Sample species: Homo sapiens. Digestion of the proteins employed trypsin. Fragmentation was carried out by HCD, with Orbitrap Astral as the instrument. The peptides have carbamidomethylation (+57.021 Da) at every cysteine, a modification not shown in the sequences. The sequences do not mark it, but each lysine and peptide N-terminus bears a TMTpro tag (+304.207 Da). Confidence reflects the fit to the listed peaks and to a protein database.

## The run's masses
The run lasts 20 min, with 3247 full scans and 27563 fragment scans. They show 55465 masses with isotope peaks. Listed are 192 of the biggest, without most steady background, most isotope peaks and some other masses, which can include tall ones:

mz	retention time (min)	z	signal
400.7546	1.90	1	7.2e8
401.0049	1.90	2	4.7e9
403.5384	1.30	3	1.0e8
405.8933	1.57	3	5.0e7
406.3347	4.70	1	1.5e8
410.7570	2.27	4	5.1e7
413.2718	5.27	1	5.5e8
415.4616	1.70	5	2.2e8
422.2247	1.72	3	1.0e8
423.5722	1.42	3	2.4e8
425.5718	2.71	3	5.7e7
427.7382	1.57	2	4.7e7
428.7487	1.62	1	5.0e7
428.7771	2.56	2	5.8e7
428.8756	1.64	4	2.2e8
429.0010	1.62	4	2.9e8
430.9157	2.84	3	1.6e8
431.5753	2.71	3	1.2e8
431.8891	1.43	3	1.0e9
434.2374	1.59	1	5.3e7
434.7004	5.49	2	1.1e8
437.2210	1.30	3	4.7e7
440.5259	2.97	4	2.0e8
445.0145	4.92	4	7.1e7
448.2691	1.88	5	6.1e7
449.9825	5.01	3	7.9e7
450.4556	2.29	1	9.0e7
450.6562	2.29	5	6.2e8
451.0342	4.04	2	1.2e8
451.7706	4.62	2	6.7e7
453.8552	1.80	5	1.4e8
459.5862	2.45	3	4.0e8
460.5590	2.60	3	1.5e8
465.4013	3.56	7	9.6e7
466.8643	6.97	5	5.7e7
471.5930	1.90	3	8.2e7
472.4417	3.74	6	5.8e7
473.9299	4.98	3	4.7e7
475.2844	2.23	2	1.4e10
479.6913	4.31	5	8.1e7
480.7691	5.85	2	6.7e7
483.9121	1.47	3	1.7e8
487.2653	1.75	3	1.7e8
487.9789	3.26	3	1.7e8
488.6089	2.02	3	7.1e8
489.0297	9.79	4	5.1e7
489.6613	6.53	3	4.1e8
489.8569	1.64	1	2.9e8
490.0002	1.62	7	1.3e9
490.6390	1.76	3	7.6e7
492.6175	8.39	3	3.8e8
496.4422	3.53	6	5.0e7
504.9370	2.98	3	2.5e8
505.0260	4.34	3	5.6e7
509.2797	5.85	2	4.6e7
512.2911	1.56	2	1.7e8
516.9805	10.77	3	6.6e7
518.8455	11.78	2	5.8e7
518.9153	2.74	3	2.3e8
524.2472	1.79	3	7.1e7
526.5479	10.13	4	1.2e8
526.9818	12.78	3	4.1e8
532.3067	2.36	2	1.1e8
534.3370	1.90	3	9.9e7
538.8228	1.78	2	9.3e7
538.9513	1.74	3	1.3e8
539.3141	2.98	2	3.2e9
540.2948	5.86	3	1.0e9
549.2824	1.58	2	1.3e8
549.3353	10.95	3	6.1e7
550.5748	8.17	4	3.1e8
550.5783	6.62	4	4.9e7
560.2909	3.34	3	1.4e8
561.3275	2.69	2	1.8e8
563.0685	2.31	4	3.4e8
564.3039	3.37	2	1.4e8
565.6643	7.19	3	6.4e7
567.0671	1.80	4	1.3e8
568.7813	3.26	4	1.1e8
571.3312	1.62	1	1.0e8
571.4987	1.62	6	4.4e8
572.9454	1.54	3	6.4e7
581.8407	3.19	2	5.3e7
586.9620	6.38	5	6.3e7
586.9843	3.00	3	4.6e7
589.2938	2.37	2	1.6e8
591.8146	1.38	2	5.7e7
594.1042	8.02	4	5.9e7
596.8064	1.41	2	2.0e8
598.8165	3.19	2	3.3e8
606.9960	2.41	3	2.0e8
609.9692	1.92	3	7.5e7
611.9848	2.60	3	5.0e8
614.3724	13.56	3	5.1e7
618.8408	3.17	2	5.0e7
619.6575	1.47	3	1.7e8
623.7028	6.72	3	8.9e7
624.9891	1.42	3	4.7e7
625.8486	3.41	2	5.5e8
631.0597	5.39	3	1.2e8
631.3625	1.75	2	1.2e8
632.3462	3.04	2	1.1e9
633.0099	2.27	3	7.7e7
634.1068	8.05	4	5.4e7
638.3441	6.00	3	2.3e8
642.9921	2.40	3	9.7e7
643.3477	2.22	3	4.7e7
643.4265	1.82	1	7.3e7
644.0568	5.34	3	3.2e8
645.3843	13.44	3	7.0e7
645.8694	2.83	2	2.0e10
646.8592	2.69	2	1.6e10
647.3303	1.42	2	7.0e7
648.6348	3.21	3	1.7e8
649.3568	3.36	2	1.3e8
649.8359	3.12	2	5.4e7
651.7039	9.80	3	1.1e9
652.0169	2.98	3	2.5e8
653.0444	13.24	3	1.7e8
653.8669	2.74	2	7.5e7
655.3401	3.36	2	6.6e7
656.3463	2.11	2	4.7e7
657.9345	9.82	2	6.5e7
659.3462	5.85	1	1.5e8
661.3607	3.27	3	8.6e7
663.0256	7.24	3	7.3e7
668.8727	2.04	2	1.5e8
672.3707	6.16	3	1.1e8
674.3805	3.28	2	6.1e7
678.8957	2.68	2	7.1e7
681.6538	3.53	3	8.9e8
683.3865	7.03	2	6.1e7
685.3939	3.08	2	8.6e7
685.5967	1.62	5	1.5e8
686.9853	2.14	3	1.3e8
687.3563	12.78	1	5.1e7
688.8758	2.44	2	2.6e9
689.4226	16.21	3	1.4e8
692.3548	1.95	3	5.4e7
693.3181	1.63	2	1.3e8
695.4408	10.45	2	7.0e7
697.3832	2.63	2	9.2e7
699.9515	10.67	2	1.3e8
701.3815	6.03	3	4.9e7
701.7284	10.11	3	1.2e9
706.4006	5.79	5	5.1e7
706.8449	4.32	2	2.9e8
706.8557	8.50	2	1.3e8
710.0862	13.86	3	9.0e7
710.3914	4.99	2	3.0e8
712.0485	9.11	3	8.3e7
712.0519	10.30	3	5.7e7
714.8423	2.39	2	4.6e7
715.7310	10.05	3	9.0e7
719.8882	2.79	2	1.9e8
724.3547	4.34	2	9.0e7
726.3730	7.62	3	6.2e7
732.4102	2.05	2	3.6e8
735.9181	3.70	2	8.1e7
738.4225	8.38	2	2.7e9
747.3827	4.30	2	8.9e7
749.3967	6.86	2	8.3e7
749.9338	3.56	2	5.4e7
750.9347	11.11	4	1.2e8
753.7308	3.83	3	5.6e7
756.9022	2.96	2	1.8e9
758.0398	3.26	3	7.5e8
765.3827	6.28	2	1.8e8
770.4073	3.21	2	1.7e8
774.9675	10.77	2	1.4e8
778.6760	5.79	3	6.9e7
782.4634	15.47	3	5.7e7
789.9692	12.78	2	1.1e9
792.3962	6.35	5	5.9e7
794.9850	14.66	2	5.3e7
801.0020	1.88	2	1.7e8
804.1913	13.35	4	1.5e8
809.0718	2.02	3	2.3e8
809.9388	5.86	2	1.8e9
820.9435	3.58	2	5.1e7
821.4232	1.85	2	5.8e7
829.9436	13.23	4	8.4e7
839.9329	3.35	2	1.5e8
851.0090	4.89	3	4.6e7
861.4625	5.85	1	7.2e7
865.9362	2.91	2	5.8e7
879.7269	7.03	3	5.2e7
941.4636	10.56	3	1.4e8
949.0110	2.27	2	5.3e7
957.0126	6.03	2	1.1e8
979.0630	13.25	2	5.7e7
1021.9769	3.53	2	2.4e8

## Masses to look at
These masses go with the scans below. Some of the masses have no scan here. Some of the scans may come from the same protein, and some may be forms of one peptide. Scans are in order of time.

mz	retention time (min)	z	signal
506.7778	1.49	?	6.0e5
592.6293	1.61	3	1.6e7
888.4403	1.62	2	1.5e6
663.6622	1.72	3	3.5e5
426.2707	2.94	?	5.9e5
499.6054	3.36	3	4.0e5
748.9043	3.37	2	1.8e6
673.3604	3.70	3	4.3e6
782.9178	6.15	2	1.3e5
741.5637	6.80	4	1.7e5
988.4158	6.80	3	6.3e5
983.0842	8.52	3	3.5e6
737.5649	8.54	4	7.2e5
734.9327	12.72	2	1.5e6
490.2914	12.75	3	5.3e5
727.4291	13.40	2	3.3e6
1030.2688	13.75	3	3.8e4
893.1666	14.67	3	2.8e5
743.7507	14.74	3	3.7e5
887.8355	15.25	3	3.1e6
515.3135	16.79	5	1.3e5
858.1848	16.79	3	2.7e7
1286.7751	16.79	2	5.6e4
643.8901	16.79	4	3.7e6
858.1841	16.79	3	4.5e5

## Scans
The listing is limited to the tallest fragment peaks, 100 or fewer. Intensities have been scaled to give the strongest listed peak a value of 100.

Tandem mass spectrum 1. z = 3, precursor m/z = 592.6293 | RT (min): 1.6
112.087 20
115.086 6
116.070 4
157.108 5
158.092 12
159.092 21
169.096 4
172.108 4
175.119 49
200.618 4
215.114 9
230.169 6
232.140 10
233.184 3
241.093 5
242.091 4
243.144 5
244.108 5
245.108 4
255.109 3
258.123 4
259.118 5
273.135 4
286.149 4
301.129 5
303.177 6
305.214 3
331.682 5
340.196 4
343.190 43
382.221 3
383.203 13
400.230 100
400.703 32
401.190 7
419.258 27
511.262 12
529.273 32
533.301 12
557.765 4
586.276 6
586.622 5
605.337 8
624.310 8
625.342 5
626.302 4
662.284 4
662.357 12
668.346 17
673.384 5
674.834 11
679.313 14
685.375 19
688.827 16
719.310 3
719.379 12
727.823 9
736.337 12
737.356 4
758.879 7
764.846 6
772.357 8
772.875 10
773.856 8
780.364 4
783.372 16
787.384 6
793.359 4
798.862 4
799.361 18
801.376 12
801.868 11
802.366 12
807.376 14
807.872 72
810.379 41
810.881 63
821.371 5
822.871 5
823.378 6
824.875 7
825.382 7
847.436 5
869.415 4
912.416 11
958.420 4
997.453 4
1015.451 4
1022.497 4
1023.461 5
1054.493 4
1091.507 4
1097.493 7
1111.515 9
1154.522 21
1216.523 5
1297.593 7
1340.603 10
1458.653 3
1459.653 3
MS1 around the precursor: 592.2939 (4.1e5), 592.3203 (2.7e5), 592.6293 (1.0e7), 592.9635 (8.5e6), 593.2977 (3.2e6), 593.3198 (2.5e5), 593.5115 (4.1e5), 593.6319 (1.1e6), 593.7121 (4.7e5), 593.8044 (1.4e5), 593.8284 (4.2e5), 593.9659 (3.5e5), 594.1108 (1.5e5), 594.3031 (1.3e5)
Peak assignments: 175.119 [y(1)]; 232.140 [y(2)]; 303.177 [y(3)]; 400.230 [y(4)]; 200.618 [y(4)++]; 529.273 [y(5)]; 685.375 [y(6)]; 343.190 [y(6)++]; 400.703 [y(7)++]; 557.765 [y(10)++]; 586.276 [y(11)++]; 679.313 [y(12)++]; 419.258 [b(1)]; 605.337 [b(2)]; 662.357 [b(3)]; 719.379 [b(4)]; 847.436 [b(5)]; 1091.507 [b(7)]; 624.310 [b(8)++]; 688.827 [b(9)++]; 737.356 [b(10)++]; 772.875 [b(11)++]; 157.108 [y(1)-H2O]; 158.092 [y(1)-NH3]; 215.114 [y(2)-NH3]; 286.149 [y(3)-NH3]; 382.221 [y(4)-H2O]; 383.203 [y(4)-NH3]; 511.262 [y(5)-H2O]; 668.346 [y(6)-NH3]; 783.372 [y(7)-NH3]; 912.416 [y(8)-NH3]; 1097.493 [y(10)-NH3]; 1154.522 [y(11)-NH3]; 1340.603 [y(12)-NH3]; 586.622 [p-H2O+++]; 169.096 [internal PA]; 244.108 [internal WG]; 301.129 [internal WGG]; 112.087 [imm R-NH3]; 159.092 [imm W]; 305.214 [cleaved tag]
Best candidate: NWGGQEDREPAGR
Match confidence: 0.99

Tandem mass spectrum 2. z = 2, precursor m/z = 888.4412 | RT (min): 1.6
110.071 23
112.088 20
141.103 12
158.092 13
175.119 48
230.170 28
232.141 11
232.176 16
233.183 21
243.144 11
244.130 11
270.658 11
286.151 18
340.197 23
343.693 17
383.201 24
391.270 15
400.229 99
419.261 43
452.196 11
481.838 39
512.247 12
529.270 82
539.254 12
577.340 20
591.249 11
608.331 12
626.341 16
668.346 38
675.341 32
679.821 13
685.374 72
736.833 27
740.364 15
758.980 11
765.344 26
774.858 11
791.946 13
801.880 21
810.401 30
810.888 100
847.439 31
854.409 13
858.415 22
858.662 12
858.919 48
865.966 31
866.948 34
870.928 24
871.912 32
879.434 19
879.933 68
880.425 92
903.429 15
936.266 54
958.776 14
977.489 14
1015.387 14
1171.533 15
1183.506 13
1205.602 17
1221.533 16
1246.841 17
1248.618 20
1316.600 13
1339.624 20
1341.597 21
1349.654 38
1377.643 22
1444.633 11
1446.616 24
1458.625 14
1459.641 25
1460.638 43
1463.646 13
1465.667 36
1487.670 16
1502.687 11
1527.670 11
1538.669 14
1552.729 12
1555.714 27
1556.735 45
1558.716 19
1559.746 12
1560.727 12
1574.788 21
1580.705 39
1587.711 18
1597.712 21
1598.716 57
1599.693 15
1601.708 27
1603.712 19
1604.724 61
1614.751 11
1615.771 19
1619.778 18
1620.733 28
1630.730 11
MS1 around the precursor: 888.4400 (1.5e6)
The same neutral mass as scan 1, in a different charge state and at about the same time. Shared peaks include scan 1's b(1), b(5), y(1), y(2), y(4), y(5) and y(6).
Peak assignments: 175.119 [y(1)]; 232.141 [y(2)]; 400.229 [y(4)]; 529.270 [y(5)]; 685.374 [y(6)]; 1171.533 [y(11)]; 419.261 [b(1)]; 847.439 [b(5)]; 158.092 [y(1)-NH3]; 286.151 [y(3)-NH3]; 383.201 [y(4)-NH3]; 512.247 [y(5)-NH3]; 668.346 [y(6)-NH3]; 1339.624 [y(12)-H2O]; 679.821 [b(9)-H2O++]; 577.340 [a(2)]; 879.434 [p-H2O++]; 879.933 [p-NH3++]; 112.088 [imm R-NH3]
Best candidate: NWGGQEDREPAGR
Match confidence: 0.99

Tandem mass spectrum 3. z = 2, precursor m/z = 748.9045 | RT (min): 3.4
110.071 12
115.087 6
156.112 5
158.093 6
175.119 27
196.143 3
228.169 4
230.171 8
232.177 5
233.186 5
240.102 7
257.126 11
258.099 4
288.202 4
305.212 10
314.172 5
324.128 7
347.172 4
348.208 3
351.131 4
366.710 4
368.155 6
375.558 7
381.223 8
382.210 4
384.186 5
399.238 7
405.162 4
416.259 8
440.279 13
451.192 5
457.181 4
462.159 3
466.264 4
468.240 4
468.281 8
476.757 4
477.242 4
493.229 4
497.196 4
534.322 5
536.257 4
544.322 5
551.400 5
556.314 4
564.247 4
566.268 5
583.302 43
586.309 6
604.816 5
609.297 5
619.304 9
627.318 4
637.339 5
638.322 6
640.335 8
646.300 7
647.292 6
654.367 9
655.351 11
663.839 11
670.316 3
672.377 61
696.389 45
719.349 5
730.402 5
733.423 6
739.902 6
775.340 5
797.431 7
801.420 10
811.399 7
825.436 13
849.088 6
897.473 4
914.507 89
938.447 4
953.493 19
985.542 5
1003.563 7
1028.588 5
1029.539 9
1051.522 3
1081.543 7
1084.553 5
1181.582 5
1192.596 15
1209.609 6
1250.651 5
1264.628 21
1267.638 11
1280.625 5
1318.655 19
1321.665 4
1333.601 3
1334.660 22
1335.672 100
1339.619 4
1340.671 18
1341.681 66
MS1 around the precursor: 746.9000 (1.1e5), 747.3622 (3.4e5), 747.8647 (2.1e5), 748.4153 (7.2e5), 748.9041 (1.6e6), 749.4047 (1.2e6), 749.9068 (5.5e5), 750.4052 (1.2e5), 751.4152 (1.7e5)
Peak assignments: 175.119 [y(1)]; 288.202 [y(2)]; 416.259 [y(3)]; 544.322 [y(4)]; 672.377 [y(5)]; 801.420 [y(6)]; 914.507 [y(7)]; 1029.539 [y(8)]; 468.281 [b(1)]; 583.302 [b(2)]; 696.389 [b(3)]; 825.436 [b(4)]; 953.493 [b(5)]; 1081.543 [b(6)]; 1209.609 [b(7)]; 158.093 [y(1)-NH3]; 399.238 [y(3)-NH3]; 655.351 [y(5)-NH3]; 897.473 [y(7)-NH3]; 1192.596 [b(7)-NH3]; 440.279 [a(1)]; 739.902 [p-H2O++]; 305.212 [cleaved tag]
Best candidate: YDIEQQQIR
Match confidence: 0.99

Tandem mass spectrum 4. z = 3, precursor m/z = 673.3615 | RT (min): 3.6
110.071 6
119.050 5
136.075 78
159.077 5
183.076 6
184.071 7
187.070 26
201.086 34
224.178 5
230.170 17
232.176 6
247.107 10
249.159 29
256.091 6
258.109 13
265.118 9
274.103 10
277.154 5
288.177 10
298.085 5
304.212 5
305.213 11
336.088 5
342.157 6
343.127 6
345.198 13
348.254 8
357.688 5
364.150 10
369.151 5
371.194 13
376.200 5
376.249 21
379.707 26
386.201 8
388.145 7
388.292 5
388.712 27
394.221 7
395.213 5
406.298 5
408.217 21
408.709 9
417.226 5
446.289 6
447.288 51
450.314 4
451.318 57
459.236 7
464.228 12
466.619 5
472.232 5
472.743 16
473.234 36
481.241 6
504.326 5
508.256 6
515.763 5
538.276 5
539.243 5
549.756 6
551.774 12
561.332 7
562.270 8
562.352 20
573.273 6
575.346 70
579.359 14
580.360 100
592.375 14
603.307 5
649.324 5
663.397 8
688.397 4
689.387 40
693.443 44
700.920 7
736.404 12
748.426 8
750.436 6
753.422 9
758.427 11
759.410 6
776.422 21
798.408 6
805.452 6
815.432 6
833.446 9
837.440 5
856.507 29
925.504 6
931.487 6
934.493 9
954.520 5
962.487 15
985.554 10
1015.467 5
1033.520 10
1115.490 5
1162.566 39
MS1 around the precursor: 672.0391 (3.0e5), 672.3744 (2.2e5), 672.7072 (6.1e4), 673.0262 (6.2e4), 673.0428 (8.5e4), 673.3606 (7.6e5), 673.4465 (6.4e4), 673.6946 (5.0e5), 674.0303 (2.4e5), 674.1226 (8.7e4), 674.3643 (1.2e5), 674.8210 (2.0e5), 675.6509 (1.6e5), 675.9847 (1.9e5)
Peak assignments: 451.318 [y(1)]; 580.360 [y(2)]; 693.443 [y(3)]; 856.507 [y(4)]; 985.554 [y(5)]; 376.249 [b(1)]; 447.288 [b(2)]; 575.346 [b(3)]; 689.387 [b(4)]; 776.422 [b(5)]; 833.446 [b(6)]; 962.487 [b(7)]; 1033.520 [b(8)]; 1162.566 [b(9)]; 562.352 [y(2)-H2O]; 815.432 [b(6)-H2O]; 348.254 [a(1)]; 748.426 [a(5)]; 805.452 [a(6)]; 934.493 [a(7)]; 159.077 [internal GE-CO]; 183.076 [internal EA-H2O]; 187.070 [internal GE]; 201.086 [internal EA]; 249.159 [internal YI-CO]; 256.091 [internal SGE-H2O]; 258.109 [internal GEA]; 274.103 [internal SGE]; 277.154 [internal YI]; 364.150 [internal AEY]; 388.145 [internal NSGE]; 136.075 [imm Y]; 305.213 [cleaved tag]
Best candidate: AAQNSGEAEYIEK
Match confidence: 0.99

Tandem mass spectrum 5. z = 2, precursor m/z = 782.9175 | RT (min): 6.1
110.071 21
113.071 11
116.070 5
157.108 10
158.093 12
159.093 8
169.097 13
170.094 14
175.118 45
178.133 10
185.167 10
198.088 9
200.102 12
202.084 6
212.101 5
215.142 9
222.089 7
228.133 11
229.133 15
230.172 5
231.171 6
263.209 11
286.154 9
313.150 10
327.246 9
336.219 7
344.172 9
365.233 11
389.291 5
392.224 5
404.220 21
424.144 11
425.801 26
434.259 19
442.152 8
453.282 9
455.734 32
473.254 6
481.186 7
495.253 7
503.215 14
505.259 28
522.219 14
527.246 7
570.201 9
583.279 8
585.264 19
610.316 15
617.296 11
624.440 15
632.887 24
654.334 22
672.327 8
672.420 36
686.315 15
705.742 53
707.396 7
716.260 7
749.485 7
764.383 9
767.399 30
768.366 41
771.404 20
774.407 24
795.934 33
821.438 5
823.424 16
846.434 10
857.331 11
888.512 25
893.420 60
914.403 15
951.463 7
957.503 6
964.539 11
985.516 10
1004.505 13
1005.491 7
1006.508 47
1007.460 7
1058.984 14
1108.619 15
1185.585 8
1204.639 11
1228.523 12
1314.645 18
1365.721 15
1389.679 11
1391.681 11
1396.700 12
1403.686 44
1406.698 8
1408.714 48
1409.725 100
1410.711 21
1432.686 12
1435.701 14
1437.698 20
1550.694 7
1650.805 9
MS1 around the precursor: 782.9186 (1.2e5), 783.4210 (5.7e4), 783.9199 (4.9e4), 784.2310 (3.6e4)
Peak assignments: 175.118 [y(1)]; 672.420 [y(5)]; 434.259 [b(1)]; 764.383 [b(4)]; 893.420 [b(5)]; 1006.508 [b(6)]; 1204.639 [b(8)]; 157.108 [y(1)-H2O]; 158.093 [y(1)-NH3]; 344.172 [y(2)-NH3]; 392.224 [y(6)-H2O++]; 985.516 [y(8)-NH3]; 774.407 [p-NH3++]; 159.093 [imm W]
Best candidate: EENSEIVVWR
Match confidence: 0.99

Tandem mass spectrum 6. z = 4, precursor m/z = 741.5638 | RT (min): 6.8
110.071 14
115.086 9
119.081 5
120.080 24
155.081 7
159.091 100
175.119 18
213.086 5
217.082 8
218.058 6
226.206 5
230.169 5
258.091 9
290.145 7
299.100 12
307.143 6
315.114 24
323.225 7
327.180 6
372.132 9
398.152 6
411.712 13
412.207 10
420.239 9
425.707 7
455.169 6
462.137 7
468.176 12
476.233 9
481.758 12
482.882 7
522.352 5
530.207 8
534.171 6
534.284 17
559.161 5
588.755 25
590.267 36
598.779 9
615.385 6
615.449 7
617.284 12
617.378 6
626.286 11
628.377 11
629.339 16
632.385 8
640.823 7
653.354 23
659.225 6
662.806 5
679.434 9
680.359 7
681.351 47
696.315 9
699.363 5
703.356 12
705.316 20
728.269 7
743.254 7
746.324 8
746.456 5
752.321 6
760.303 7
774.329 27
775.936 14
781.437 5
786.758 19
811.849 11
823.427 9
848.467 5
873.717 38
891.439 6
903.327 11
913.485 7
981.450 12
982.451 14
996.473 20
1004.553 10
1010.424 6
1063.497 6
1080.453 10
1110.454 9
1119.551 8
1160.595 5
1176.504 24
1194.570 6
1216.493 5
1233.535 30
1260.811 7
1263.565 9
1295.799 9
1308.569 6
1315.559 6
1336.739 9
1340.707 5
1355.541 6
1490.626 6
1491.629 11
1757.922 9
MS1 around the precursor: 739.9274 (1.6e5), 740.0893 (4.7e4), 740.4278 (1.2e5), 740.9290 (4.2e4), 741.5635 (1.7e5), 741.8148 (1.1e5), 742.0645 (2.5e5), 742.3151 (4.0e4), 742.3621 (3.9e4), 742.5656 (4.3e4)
Peak assignments: 175.119 [y(1)]; 290.145 [y(2)]; 590.267 [y(4)]; 703.356 [y(5)]; 307.143 [y(7)+++]; 1176.504 [y(9)]; 588.755 [y(9)++]; 1233.535 [y(10)]; 1490.626 [y(12)]; 774.329 [y(13)++]; 420.239 [b(1)]; 534.284 [b(2)]; 681.351 [b(3)]; 996.473 [b(5)]; 1315.559 [b(8)]; 1216.493 [y(10)-NH3]; 653.354 [a(3)]; 315.114 [internal GPC]; 372.132 [internal GPCG]; 659.225 [internal PCGPCS]; 110.071 [imm H]; 120.080 [imm F]; 159.091 [imm W]; 1491.629 [y(12) 13C]
Best candidate: DNFWEM(ox)GDTGPCGPCSEIHYDR
Match confidence: 0.99

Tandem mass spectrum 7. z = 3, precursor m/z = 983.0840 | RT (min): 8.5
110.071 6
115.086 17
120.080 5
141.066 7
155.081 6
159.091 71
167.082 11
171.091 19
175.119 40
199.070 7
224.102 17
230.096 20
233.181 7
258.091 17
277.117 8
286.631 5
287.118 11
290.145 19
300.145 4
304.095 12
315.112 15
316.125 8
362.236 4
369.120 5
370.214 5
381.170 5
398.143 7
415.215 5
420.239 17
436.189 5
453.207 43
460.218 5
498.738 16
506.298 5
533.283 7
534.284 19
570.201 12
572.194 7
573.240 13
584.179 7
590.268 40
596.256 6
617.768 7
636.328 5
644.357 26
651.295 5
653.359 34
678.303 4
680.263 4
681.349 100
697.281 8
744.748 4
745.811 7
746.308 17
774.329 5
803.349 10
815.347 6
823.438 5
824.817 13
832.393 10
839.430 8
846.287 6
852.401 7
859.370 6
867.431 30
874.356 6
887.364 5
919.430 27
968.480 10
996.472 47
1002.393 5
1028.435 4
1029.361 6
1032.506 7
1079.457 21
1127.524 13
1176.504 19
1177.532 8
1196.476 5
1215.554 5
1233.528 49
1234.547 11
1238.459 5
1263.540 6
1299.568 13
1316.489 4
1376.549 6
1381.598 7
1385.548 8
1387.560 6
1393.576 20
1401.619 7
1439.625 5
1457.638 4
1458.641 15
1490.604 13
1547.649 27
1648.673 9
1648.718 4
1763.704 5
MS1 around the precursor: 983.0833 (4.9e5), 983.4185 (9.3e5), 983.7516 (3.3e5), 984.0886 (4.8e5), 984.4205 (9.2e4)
Relative to scan 6, this peptide measures about 16.00 Da lighter. The peaks in common include that scan's b(5), y(1), y(2), y(4), y(9), y(10), y(12) and y(13)++. Moved by the same mass: that scan's b(8) to 1299.568.
Peak assignments: 175.119 [y(1)]; 290.145 [y(2)]; 453.207 [y(3)]; 590.268 [y(4)]; 832.393 [y(6)]; 919.430 [y(7)]; 460.218 [y(7)++]; 1079.457 [y(8)]; 1176.504 [y(9)]; 1233.528 [y(10)]; 1393.576 [y(11)]; 697.281 [y(11)++]; 1490.604 [y(12)]; 745.811 [y(12)++]; 1547.649 [y(13)]; 774.329 [y(13)++]; 1648.673 [y(14)]; 1763.704 [y(15)]; 420.239 [b(1)]; 534.284 [b(2)]; 681.349 [b(3)]; 867.431 [b(4)]; 996.472 [b(5)]; 1127.524 [b(6)]; 1299.568 [b(8)]; 1457.638 [b(10)]; 436.189 [y(3)-NH3]; 573.240 [y(4)-NH3]; 286.631 [y(4)-H2O++]; 1376.549 [y(11)-NH3]; 1439.625 [b(10)-H2O]; 506.298 [a(2)]; 653.359 [a(3)]; 839.430 [a(4)]; 968.480 [a(5)]; 155.081 [internal GP]; 230.096 [internal PC-CO]; 258.091 [internal PC]; 304.095 [internal MGD]; 315.112 [internal GPC]; 572.194 [internal PCGPC]; 110.071 [imm H]; 120.080 [imm F]; 159.091 [imm W]
Best candidate: DNFWEMGDTGPCGPCSEIHYDR
Match confidence: 0.99

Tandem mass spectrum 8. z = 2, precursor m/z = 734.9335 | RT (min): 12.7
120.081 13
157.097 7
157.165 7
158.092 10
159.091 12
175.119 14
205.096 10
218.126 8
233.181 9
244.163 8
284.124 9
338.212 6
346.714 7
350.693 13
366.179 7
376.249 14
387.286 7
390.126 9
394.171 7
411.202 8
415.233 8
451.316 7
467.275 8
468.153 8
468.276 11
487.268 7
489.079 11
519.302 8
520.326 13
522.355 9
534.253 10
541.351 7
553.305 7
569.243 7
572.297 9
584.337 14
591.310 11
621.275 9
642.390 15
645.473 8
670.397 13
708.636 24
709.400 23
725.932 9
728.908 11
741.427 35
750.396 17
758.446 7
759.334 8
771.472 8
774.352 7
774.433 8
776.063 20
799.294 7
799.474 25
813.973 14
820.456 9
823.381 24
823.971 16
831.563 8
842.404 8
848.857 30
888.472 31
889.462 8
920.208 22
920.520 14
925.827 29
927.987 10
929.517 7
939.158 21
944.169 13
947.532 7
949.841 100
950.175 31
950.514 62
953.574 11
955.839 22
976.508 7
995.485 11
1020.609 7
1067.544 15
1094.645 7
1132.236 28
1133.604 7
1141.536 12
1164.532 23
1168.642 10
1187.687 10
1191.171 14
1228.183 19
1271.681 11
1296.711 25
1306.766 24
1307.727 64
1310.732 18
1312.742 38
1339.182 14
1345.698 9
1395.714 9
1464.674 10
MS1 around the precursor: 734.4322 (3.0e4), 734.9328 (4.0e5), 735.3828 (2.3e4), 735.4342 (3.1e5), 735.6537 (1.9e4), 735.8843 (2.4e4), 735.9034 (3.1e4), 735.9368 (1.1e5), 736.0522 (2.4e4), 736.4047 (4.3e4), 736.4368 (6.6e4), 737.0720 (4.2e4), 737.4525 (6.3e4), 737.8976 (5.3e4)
Peak assignments: 175.119 [y(1)]; 799.474 [y(8)]; 376.249 [b(1)]; 670.397 [b(3)]; 741.427 [b(4)]; 953.574 [b(6)]; 158.092 [y(1)-NH3]; 929.517 [y(9)-NH3]; 642.390 [a(3)]; 725.932 [p-H2O++]; 120.081 [imm F]
Best candidate: AFFALVANGVR
Match confidence: 0.90

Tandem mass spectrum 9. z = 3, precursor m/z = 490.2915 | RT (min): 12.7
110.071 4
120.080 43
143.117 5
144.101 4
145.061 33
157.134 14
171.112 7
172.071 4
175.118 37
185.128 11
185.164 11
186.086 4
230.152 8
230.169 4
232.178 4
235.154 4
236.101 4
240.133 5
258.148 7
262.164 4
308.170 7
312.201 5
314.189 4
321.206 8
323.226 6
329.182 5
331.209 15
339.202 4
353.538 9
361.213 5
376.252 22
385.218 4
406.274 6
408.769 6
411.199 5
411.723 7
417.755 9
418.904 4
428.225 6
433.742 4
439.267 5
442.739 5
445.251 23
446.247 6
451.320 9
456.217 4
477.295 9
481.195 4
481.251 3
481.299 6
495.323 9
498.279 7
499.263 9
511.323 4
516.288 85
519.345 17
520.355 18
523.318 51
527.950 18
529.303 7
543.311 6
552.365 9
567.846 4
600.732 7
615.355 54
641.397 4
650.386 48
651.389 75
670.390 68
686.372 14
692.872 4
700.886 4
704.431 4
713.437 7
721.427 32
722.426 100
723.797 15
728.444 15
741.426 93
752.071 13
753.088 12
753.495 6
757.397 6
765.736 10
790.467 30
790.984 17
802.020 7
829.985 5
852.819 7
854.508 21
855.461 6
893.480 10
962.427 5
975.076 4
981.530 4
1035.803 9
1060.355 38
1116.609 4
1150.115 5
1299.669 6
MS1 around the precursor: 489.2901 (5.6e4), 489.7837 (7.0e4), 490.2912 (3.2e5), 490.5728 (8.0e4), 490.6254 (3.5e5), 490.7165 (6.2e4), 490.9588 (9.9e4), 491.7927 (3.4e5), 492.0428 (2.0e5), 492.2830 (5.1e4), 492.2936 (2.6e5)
The same neutral mass as scan 8, at another charge and at about the same time. Shared peaks include scan 8's b(1), b(3), b(4) and y(1).
Peak assignments: 175.118 [y(1)]; 331.209 [y(3)]; 445.251 [y(4)]; 516.288 [y(5)]; 615.355 [y(6)]; 728.444 [y(7)]; 376.252 [b(1)]; 523.318 [b(2)]; 670.390 [b(3)]; 741.426 [b(4)]; 854.508 [b(5)]; 428.225 [y(4)-NH3]; 499.263 [y(5)-NH3]; 495.323 [a(2)]; 120.080 [imm F]
Best candidate: AFFALVANGVR
Match confidence: 0.99

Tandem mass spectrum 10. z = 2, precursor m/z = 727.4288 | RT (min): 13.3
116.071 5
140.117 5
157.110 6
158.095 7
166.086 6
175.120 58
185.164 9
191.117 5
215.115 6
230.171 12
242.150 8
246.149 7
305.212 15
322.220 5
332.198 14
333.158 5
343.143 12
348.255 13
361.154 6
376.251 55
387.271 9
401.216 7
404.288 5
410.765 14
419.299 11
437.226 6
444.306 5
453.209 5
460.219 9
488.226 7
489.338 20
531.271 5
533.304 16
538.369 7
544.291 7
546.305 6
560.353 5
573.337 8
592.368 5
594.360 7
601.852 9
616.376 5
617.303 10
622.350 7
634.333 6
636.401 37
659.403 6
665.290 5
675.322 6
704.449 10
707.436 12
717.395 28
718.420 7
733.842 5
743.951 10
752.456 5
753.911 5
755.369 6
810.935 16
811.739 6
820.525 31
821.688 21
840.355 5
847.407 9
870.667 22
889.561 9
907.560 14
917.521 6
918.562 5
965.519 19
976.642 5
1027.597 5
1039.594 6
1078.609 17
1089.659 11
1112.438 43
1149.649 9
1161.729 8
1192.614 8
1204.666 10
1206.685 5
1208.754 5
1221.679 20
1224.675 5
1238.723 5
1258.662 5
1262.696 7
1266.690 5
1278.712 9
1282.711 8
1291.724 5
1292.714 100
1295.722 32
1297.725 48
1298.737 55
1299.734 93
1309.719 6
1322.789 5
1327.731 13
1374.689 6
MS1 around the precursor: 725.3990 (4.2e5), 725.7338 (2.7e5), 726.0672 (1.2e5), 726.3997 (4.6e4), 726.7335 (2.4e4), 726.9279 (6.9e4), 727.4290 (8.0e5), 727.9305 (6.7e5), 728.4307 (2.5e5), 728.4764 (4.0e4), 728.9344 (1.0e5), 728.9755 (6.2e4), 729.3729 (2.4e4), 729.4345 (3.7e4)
Peak assignments: 175.120 [y(1)]; 387.271 [y(3)]; 634.333 [y(5)]; 965.519 [y(8)]; 1078.609 [y(9)]; 376.251 [b(1)]; 489.338 [b(2)]; 636.401 [b(3)]; 707.436 [b(4)]; 820.525 [b(5)]; 907.560 [b(6)]; 157.110 [y(1)-H2O]; 158.095 [y(1)-NH3]; 617.303 [y(5)-NH3]; 401.216 [y(7)-NH3++]; 889.561 [b(6)-H2O]; 348.255 [a(1)]; 718.420 [p-H2O++]; 332.198 [internal LFA]; 343.143 [internal ISC-H2O]; 361.154 [internal ISC]; 460.219 [internal SCLV]; 305.212 [cleaved tag]
Best candidate: ALFAISCLVR
Match confidence: 0.99

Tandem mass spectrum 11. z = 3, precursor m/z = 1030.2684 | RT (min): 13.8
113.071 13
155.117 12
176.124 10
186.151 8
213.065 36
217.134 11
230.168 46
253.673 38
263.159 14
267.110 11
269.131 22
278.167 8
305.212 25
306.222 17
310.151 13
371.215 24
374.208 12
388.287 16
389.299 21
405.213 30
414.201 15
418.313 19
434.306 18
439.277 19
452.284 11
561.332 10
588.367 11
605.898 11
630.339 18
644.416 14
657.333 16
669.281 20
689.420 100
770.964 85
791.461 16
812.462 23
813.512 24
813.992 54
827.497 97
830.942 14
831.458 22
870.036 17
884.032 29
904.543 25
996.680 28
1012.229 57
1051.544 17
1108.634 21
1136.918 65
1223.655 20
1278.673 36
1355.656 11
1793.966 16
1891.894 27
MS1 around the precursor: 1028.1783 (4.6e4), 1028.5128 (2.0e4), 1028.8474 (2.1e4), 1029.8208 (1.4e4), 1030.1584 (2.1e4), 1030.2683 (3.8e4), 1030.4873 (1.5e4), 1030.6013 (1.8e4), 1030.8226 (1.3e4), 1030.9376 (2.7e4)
Peak assignments: 791.461 [y(4)]; 1223.655 [y(8)]; 452.284 [b(1)]; 689.420 [b(7)++]; 770.964 [b(8)++]; 827.497 [b(9)++]; 884.032 [b(10)++]; 305.212 [cleaved tag]
Best candidate: FKLPPGEYILVPSTFEPNK
Match confidence: 0.90

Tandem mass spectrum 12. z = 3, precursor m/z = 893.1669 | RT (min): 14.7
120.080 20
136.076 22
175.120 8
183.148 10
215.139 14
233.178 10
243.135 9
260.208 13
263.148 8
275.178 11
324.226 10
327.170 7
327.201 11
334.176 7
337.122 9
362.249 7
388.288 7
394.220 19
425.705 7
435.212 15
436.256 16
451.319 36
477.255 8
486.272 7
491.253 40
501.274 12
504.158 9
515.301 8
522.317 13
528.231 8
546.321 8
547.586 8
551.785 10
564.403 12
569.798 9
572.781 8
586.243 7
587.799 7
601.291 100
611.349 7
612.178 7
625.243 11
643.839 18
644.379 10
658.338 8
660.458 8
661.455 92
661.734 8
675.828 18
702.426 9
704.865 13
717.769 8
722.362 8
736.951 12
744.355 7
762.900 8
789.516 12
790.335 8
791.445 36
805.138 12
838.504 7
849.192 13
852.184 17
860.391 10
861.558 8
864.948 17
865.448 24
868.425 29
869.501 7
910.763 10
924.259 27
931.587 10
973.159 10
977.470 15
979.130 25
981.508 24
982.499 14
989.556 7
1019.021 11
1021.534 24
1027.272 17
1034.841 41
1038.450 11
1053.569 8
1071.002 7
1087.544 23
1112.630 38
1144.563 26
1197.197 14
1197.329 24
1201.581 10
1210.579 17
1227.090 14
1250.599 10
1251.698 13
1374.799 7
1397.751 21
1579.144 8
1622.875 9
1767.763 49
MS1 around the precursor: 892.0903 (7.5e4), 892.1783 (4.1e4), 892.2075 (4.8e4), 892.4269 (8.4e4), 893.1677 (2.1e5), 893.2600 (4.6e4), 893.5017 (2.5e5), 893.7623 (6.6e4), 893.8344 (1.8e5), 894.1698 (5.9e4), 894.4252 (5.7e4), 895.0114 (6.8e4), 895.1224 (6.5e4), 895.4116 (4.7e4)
Peak assignments: 451.319 [y(1)]; 564.403 [y(2)]; 661.455 [y(3)]; 789.516 [y(4)]; 931.587 [y(6)]; 1144.563 [b(9)]; 1201.581 [b(10)]; 334.176 [internal LYG]; 120.080 [imm F]; 136.076 [imm Y]
Best candidate: M(ox)GGSSGALYGLFLTAAAQPLK
Match confidence: 0.90

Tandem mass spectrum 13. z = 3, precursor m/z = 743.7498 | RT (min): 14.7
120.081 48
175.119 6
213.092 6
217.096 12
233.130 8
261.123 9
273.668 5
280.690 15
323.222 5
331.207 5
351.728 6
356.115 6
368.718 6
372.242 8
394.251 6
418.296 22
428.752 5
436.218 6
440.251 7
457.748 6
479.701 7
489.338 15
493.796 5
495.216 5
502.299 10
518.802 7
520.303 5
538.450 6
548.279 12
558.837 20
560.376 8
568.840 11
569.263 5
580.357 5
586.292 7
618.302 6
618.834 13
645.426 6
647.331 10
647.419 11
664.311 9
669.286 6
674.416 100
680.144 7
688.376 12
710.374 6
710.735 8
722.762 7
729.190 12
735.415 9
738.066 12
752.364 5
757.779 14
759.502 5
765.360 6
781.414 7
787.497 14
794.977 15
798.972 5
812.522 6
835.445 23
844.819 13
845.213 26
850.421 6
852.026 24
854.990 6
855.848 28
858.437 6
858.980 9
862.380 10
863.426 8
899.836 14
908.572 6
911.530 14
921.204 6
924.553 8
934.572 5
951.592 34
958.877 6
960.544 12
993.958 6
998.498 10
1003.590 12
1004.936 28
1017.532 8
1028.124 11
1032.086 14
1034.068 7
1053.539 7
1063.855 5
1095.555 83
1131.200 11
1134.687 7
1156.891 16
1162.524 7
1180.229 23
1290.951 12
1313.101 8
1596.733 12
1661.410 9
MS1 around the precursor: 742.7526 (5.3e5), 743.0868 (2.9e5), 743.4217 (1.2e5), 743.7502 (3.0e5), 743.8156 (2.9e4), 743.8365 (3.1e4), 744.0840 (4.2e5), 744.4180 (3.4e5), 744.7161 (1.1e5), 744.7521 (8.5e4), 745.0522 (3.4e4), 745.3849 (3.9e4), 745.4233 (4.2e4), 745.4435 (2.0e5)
Peak assignments: 175.119 [y(1)]; 331.207 [y(3)]; 688.376 [y(6)]; 835.445 [y(7)]; 998.498 [y(8)]; 1095.555 [y(9)]; 548.279 [y(9)++]; 418.296 [b(1)]; 489.338 [b(2)]; 560.376 [b(3)]; 674.416 [b(4)]; 787.497 [b(5)]; 934.572 [b(6)]; 1134.687 [b(8)]; 1003.590 [b(7)-H2O]; 759.502 [a(5)]; 738.066 [p-NH3+++]; 664.311 [internal PYFQQ]; 765.360 [internal PYFQQT]; 120.081 [imm F]
Best candidate: IAANIFSIPYFQQTGVR
Match confidence: 0.99

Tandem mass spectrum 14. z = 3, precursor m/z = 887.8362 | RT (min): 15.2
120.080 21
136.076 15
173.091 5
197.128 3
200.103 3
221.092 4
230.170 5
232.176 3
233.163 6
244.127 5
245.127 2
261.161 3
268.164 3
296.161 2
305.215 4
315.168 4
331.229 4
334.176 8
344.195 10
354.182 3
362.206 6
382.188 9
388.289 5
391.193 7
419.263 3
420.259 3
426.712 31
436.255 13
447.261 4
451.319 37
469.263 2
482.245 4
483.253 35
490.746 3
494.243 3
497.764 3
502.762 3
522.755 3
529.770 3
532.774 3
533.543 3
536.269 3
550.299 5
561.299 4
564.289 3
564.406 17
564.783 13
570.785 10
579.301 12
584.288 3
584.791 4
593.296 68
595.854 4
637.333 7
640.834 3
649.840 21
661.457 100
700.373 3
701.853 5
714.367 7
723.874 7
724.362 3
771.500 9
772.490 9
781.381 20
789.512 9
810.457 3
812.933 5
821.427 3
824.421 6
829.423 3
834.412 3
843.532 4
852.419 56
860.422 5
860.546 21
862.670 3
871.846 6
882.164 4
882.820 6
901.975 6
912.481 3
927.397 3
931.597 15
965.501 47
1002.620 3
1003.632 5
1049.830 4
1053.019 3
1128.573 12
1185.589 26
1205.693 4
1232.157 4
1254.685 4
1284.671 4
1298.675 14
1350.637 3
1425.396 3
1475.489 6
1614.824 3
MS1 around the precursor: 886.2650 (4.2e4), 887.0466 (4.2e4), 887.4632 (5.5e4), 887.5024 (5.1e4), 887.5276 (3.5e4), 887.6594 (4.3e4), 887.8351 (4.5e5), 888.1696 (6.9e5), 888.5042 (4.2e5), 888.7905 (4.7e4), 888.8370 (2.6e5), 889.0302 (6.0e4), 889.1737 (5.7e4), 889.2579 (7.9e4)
Compared with scan 12, this peptide measures about 15.99 Da lighter. The peaks in common include scan 12's y(1), y(2), y(3), y(4) and y(6). Shifted by that mass: that scan's b(9) to 1128.573, b(10) to 1185.589.
Peak assignments: 451.319 [y(1)]; 564.406 [y(2)]; 661.457 [y(3)]; 331.229 [y(3)++]; 789.512 [y(4)]; 860.546 [y(5)]; 931.597 [y(6)]; 1002.620 [y(7)]; 436.255 [b(1)]; 550.299 [b(3)]; 637.333 [b(4)]; 724.362 [b(5)]; 781.381 [b(6)]; 852.419 [b(7)]; 965.501 [b(8)]; 1128.573 [b(9)]; 1185.589 [b(10)]; 1298.675 [b(11)]; 771.500 [y(4)-H2O]; 772.490 [y(4)-NH3]; 843.532 [y(5)-NH3]; 834.412 [b(7)-H2O]; 824.421 [a(7)]; 882.164 [p-NH3+++]; 173.091 [internal TA]; 200.103 [internal AQ]; 221.092 [internal YG]; 233.163 [internal LF-CO]; 244.127 [internal TAA]; 261.161 [internal LF]; 315.168 [internal TAAA]; 334.176 [internal LYG]; 344.195 [internal FLT-H2O]; 362.206 [internal FLT]; 447.261 [internal LYGL]; 120.080 [imm F]; 136.076 [imm Y]; 305.215 [cleaved tag]
Best candidate: MGGSSGALYGLFLTAAAQPLK
Match confidence: 0.99

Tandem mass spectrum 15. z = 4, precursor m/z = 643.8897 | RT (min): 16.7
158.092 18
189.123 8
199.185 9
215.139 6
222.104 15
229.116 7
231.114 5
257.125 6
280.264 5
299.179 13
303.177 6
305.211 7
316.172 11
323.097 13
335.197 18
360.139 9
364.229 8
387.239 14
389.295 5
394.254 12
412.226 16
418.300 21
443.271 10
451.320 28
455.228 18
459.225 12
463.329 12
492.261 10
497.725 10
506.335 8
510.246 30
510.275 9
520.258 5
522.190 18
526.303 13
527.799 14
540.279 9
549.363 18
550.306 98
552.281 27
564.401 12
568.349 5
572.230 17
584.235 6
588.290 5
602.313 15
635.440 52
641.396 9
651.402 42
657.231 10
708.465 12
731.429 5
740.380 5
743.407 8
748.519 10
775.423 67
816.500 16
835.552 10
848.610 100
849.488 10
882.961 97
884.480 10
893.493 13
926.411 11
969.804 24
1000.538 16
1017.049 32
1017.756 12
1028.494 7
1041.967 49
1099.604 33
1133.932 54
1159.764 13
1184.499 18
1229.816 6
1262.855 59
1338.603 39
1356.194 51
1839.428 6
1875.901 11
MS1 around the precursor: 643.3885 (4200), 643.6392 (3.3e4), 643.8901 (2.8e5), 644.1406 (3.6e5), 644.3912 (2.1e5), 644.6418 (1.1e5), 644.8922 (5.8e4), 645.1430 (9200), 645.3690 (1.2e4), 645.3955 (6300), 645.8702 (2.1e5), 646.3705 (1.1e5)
Peak assignments: 451.320 [y(1)]; 564.401 [y(2)]; 635.440 [y(3)]; 748.519 [y(4)]; 835.552 [y(5)]; 1229.816 [y(9)]; 418.300 [b(1)]; 775.423 [b(4)]; 1000.538 [b(6)]; 1099.604 [b(7)]; 305.211 [cleaved tag]
Best candidate: INQDPQVMLAPLISIALK
Match confidence: 0.99

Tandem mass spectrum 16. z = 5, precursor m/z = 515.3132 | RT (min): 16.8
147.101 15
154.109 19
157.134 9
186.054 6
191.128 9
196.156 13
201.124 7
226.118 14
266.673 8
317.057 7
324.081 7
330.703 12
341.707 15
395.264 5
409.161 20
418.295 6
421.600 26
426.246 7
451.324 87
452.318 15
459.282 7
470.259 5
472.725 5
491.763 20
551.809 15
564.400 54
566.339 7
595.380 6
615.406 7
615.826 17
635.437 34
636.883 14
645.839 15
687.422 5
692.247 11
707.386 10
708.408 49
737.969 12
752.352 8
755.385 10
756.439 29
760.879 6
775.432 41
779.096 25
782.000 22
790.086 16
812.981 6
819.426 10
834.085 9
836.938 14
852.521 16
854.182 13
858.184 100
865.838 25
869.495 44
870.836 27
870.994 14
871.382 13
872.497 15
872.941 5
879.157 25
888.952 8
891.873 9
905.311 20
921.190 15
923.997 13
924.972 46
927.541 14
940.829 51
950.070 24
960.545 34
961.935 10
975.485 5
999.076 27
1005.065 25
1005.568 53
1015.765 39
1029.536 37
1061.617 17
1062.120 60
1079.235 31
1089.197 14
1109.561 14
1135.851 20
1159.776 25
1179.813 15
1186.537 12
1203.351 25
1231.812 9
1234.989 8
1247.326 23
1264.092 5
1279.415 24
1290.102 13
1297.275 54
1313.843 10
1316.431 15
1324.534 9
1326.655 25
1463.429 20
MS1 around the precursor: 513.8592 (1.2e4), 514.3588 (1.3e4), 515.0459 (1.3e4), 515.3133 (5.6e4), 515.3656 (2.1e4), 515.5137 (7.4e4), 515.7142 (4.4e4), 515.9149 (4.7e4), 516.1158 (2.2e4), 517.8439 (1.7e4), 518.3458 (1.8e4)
Same neutral mass as scan 15, in a different charge state and at about the same time. The peaks in common include that scan's b(1), b(4), y(1), y(2) and y(3).
Peak assignments: 451.324 [y(1)]; 564.400 [y(2)]; 635.437 [y(3)]; 615.406 [y(9)++]; 418.295 [b(1)]; 775.432 [b(4)]; 858.184 [p+++]
Best candidate: INQDPQVMLAPLISIALK
Match confidence: 0.90

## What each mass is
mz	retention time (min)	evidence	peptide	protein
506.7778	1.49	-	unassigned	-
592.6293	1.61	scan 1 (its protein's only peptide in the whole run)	NWGGQEDREPAGR	PBXIP1 (rests on one peptide)
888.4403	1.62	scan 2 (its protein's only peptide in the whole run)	NWGGQEDREPAGR	PBXIP1 (rests on one peptide)
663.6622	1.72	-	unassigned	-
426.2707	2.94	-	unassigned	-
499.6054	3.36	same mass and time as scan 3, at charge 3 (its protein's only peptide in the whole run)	YDIEQQQIR	CRYL1 (rests on one peptide)
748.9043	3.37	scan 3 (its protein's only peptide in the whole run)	YDIEQQQIR	CRYL1 (rests on one peptide)
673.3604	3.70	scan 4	AAQNSGEAEYIEK	LAMB1
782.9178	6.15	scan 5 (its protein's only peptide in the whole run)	EENSEIVVWR	QSOX2 (rests on one peptide)
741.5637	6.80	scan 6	DNFWEM(ox)GDTGPCGPCSEIHYDR	AARS1
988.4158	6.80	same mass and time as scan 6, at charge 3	DNFWEM(ox)GDTGPCGPCSEIHYDR	AARS1
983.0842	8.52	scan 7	DNFWEMGDTGPCGPCSEIHYDR	AARS1
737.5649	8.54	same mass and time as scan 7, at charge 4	DNFWEMGDTGPCGPCSEIHYDR	AARS1
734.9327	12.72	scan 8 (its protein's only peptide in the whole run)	AFFALVANGVR	PRKAG2 (or a close relative) (rests on one peptide)
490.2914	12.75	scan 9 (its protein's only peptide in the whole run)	AFFALVANGVR	PRKAG2 (or a close relative) (rests on one peptide)
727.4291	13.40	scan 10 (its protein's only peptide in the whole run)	ALFAISCLVR	HSPBP1 (rests on one peptide)
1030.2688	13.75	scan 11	FKLPPGEYILVPSTFEPNK	CAPN2
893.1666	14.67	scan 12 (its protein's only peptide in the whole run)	M(ox)GGSSGALYGLFLTAAAQPLK	TKFC (rests on one peptide)
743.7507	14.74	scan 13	IAANIFSIPYFQQTGVR	PGM1
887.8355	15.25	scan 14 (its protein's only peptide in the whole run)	MGGSSGALYGLFLTAAAQPLK	TKFC (rests on one peptide)
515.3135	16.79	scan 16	INQDPQVMLAPLISIALK	PGM1
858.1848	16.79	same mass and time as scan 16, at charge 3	INQDPQVMLAPLISIALK	PGM1
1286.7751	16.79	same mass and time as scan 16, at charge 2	INQDPQVMLAPLISIALK	PGM1
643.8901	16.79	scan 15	INQDPQVMLAPLISIALK	PGM1
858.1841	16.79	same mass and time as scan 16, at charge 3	INQDPQVMLAPLISIALK	PGM1

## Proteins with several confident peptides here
- Scans 13, 15 and 16: 2 peptides of Phosphoglucomutase-1 (PGM1, P36871). These scans cover residues 313-329 and 528-545 of its 562 residues.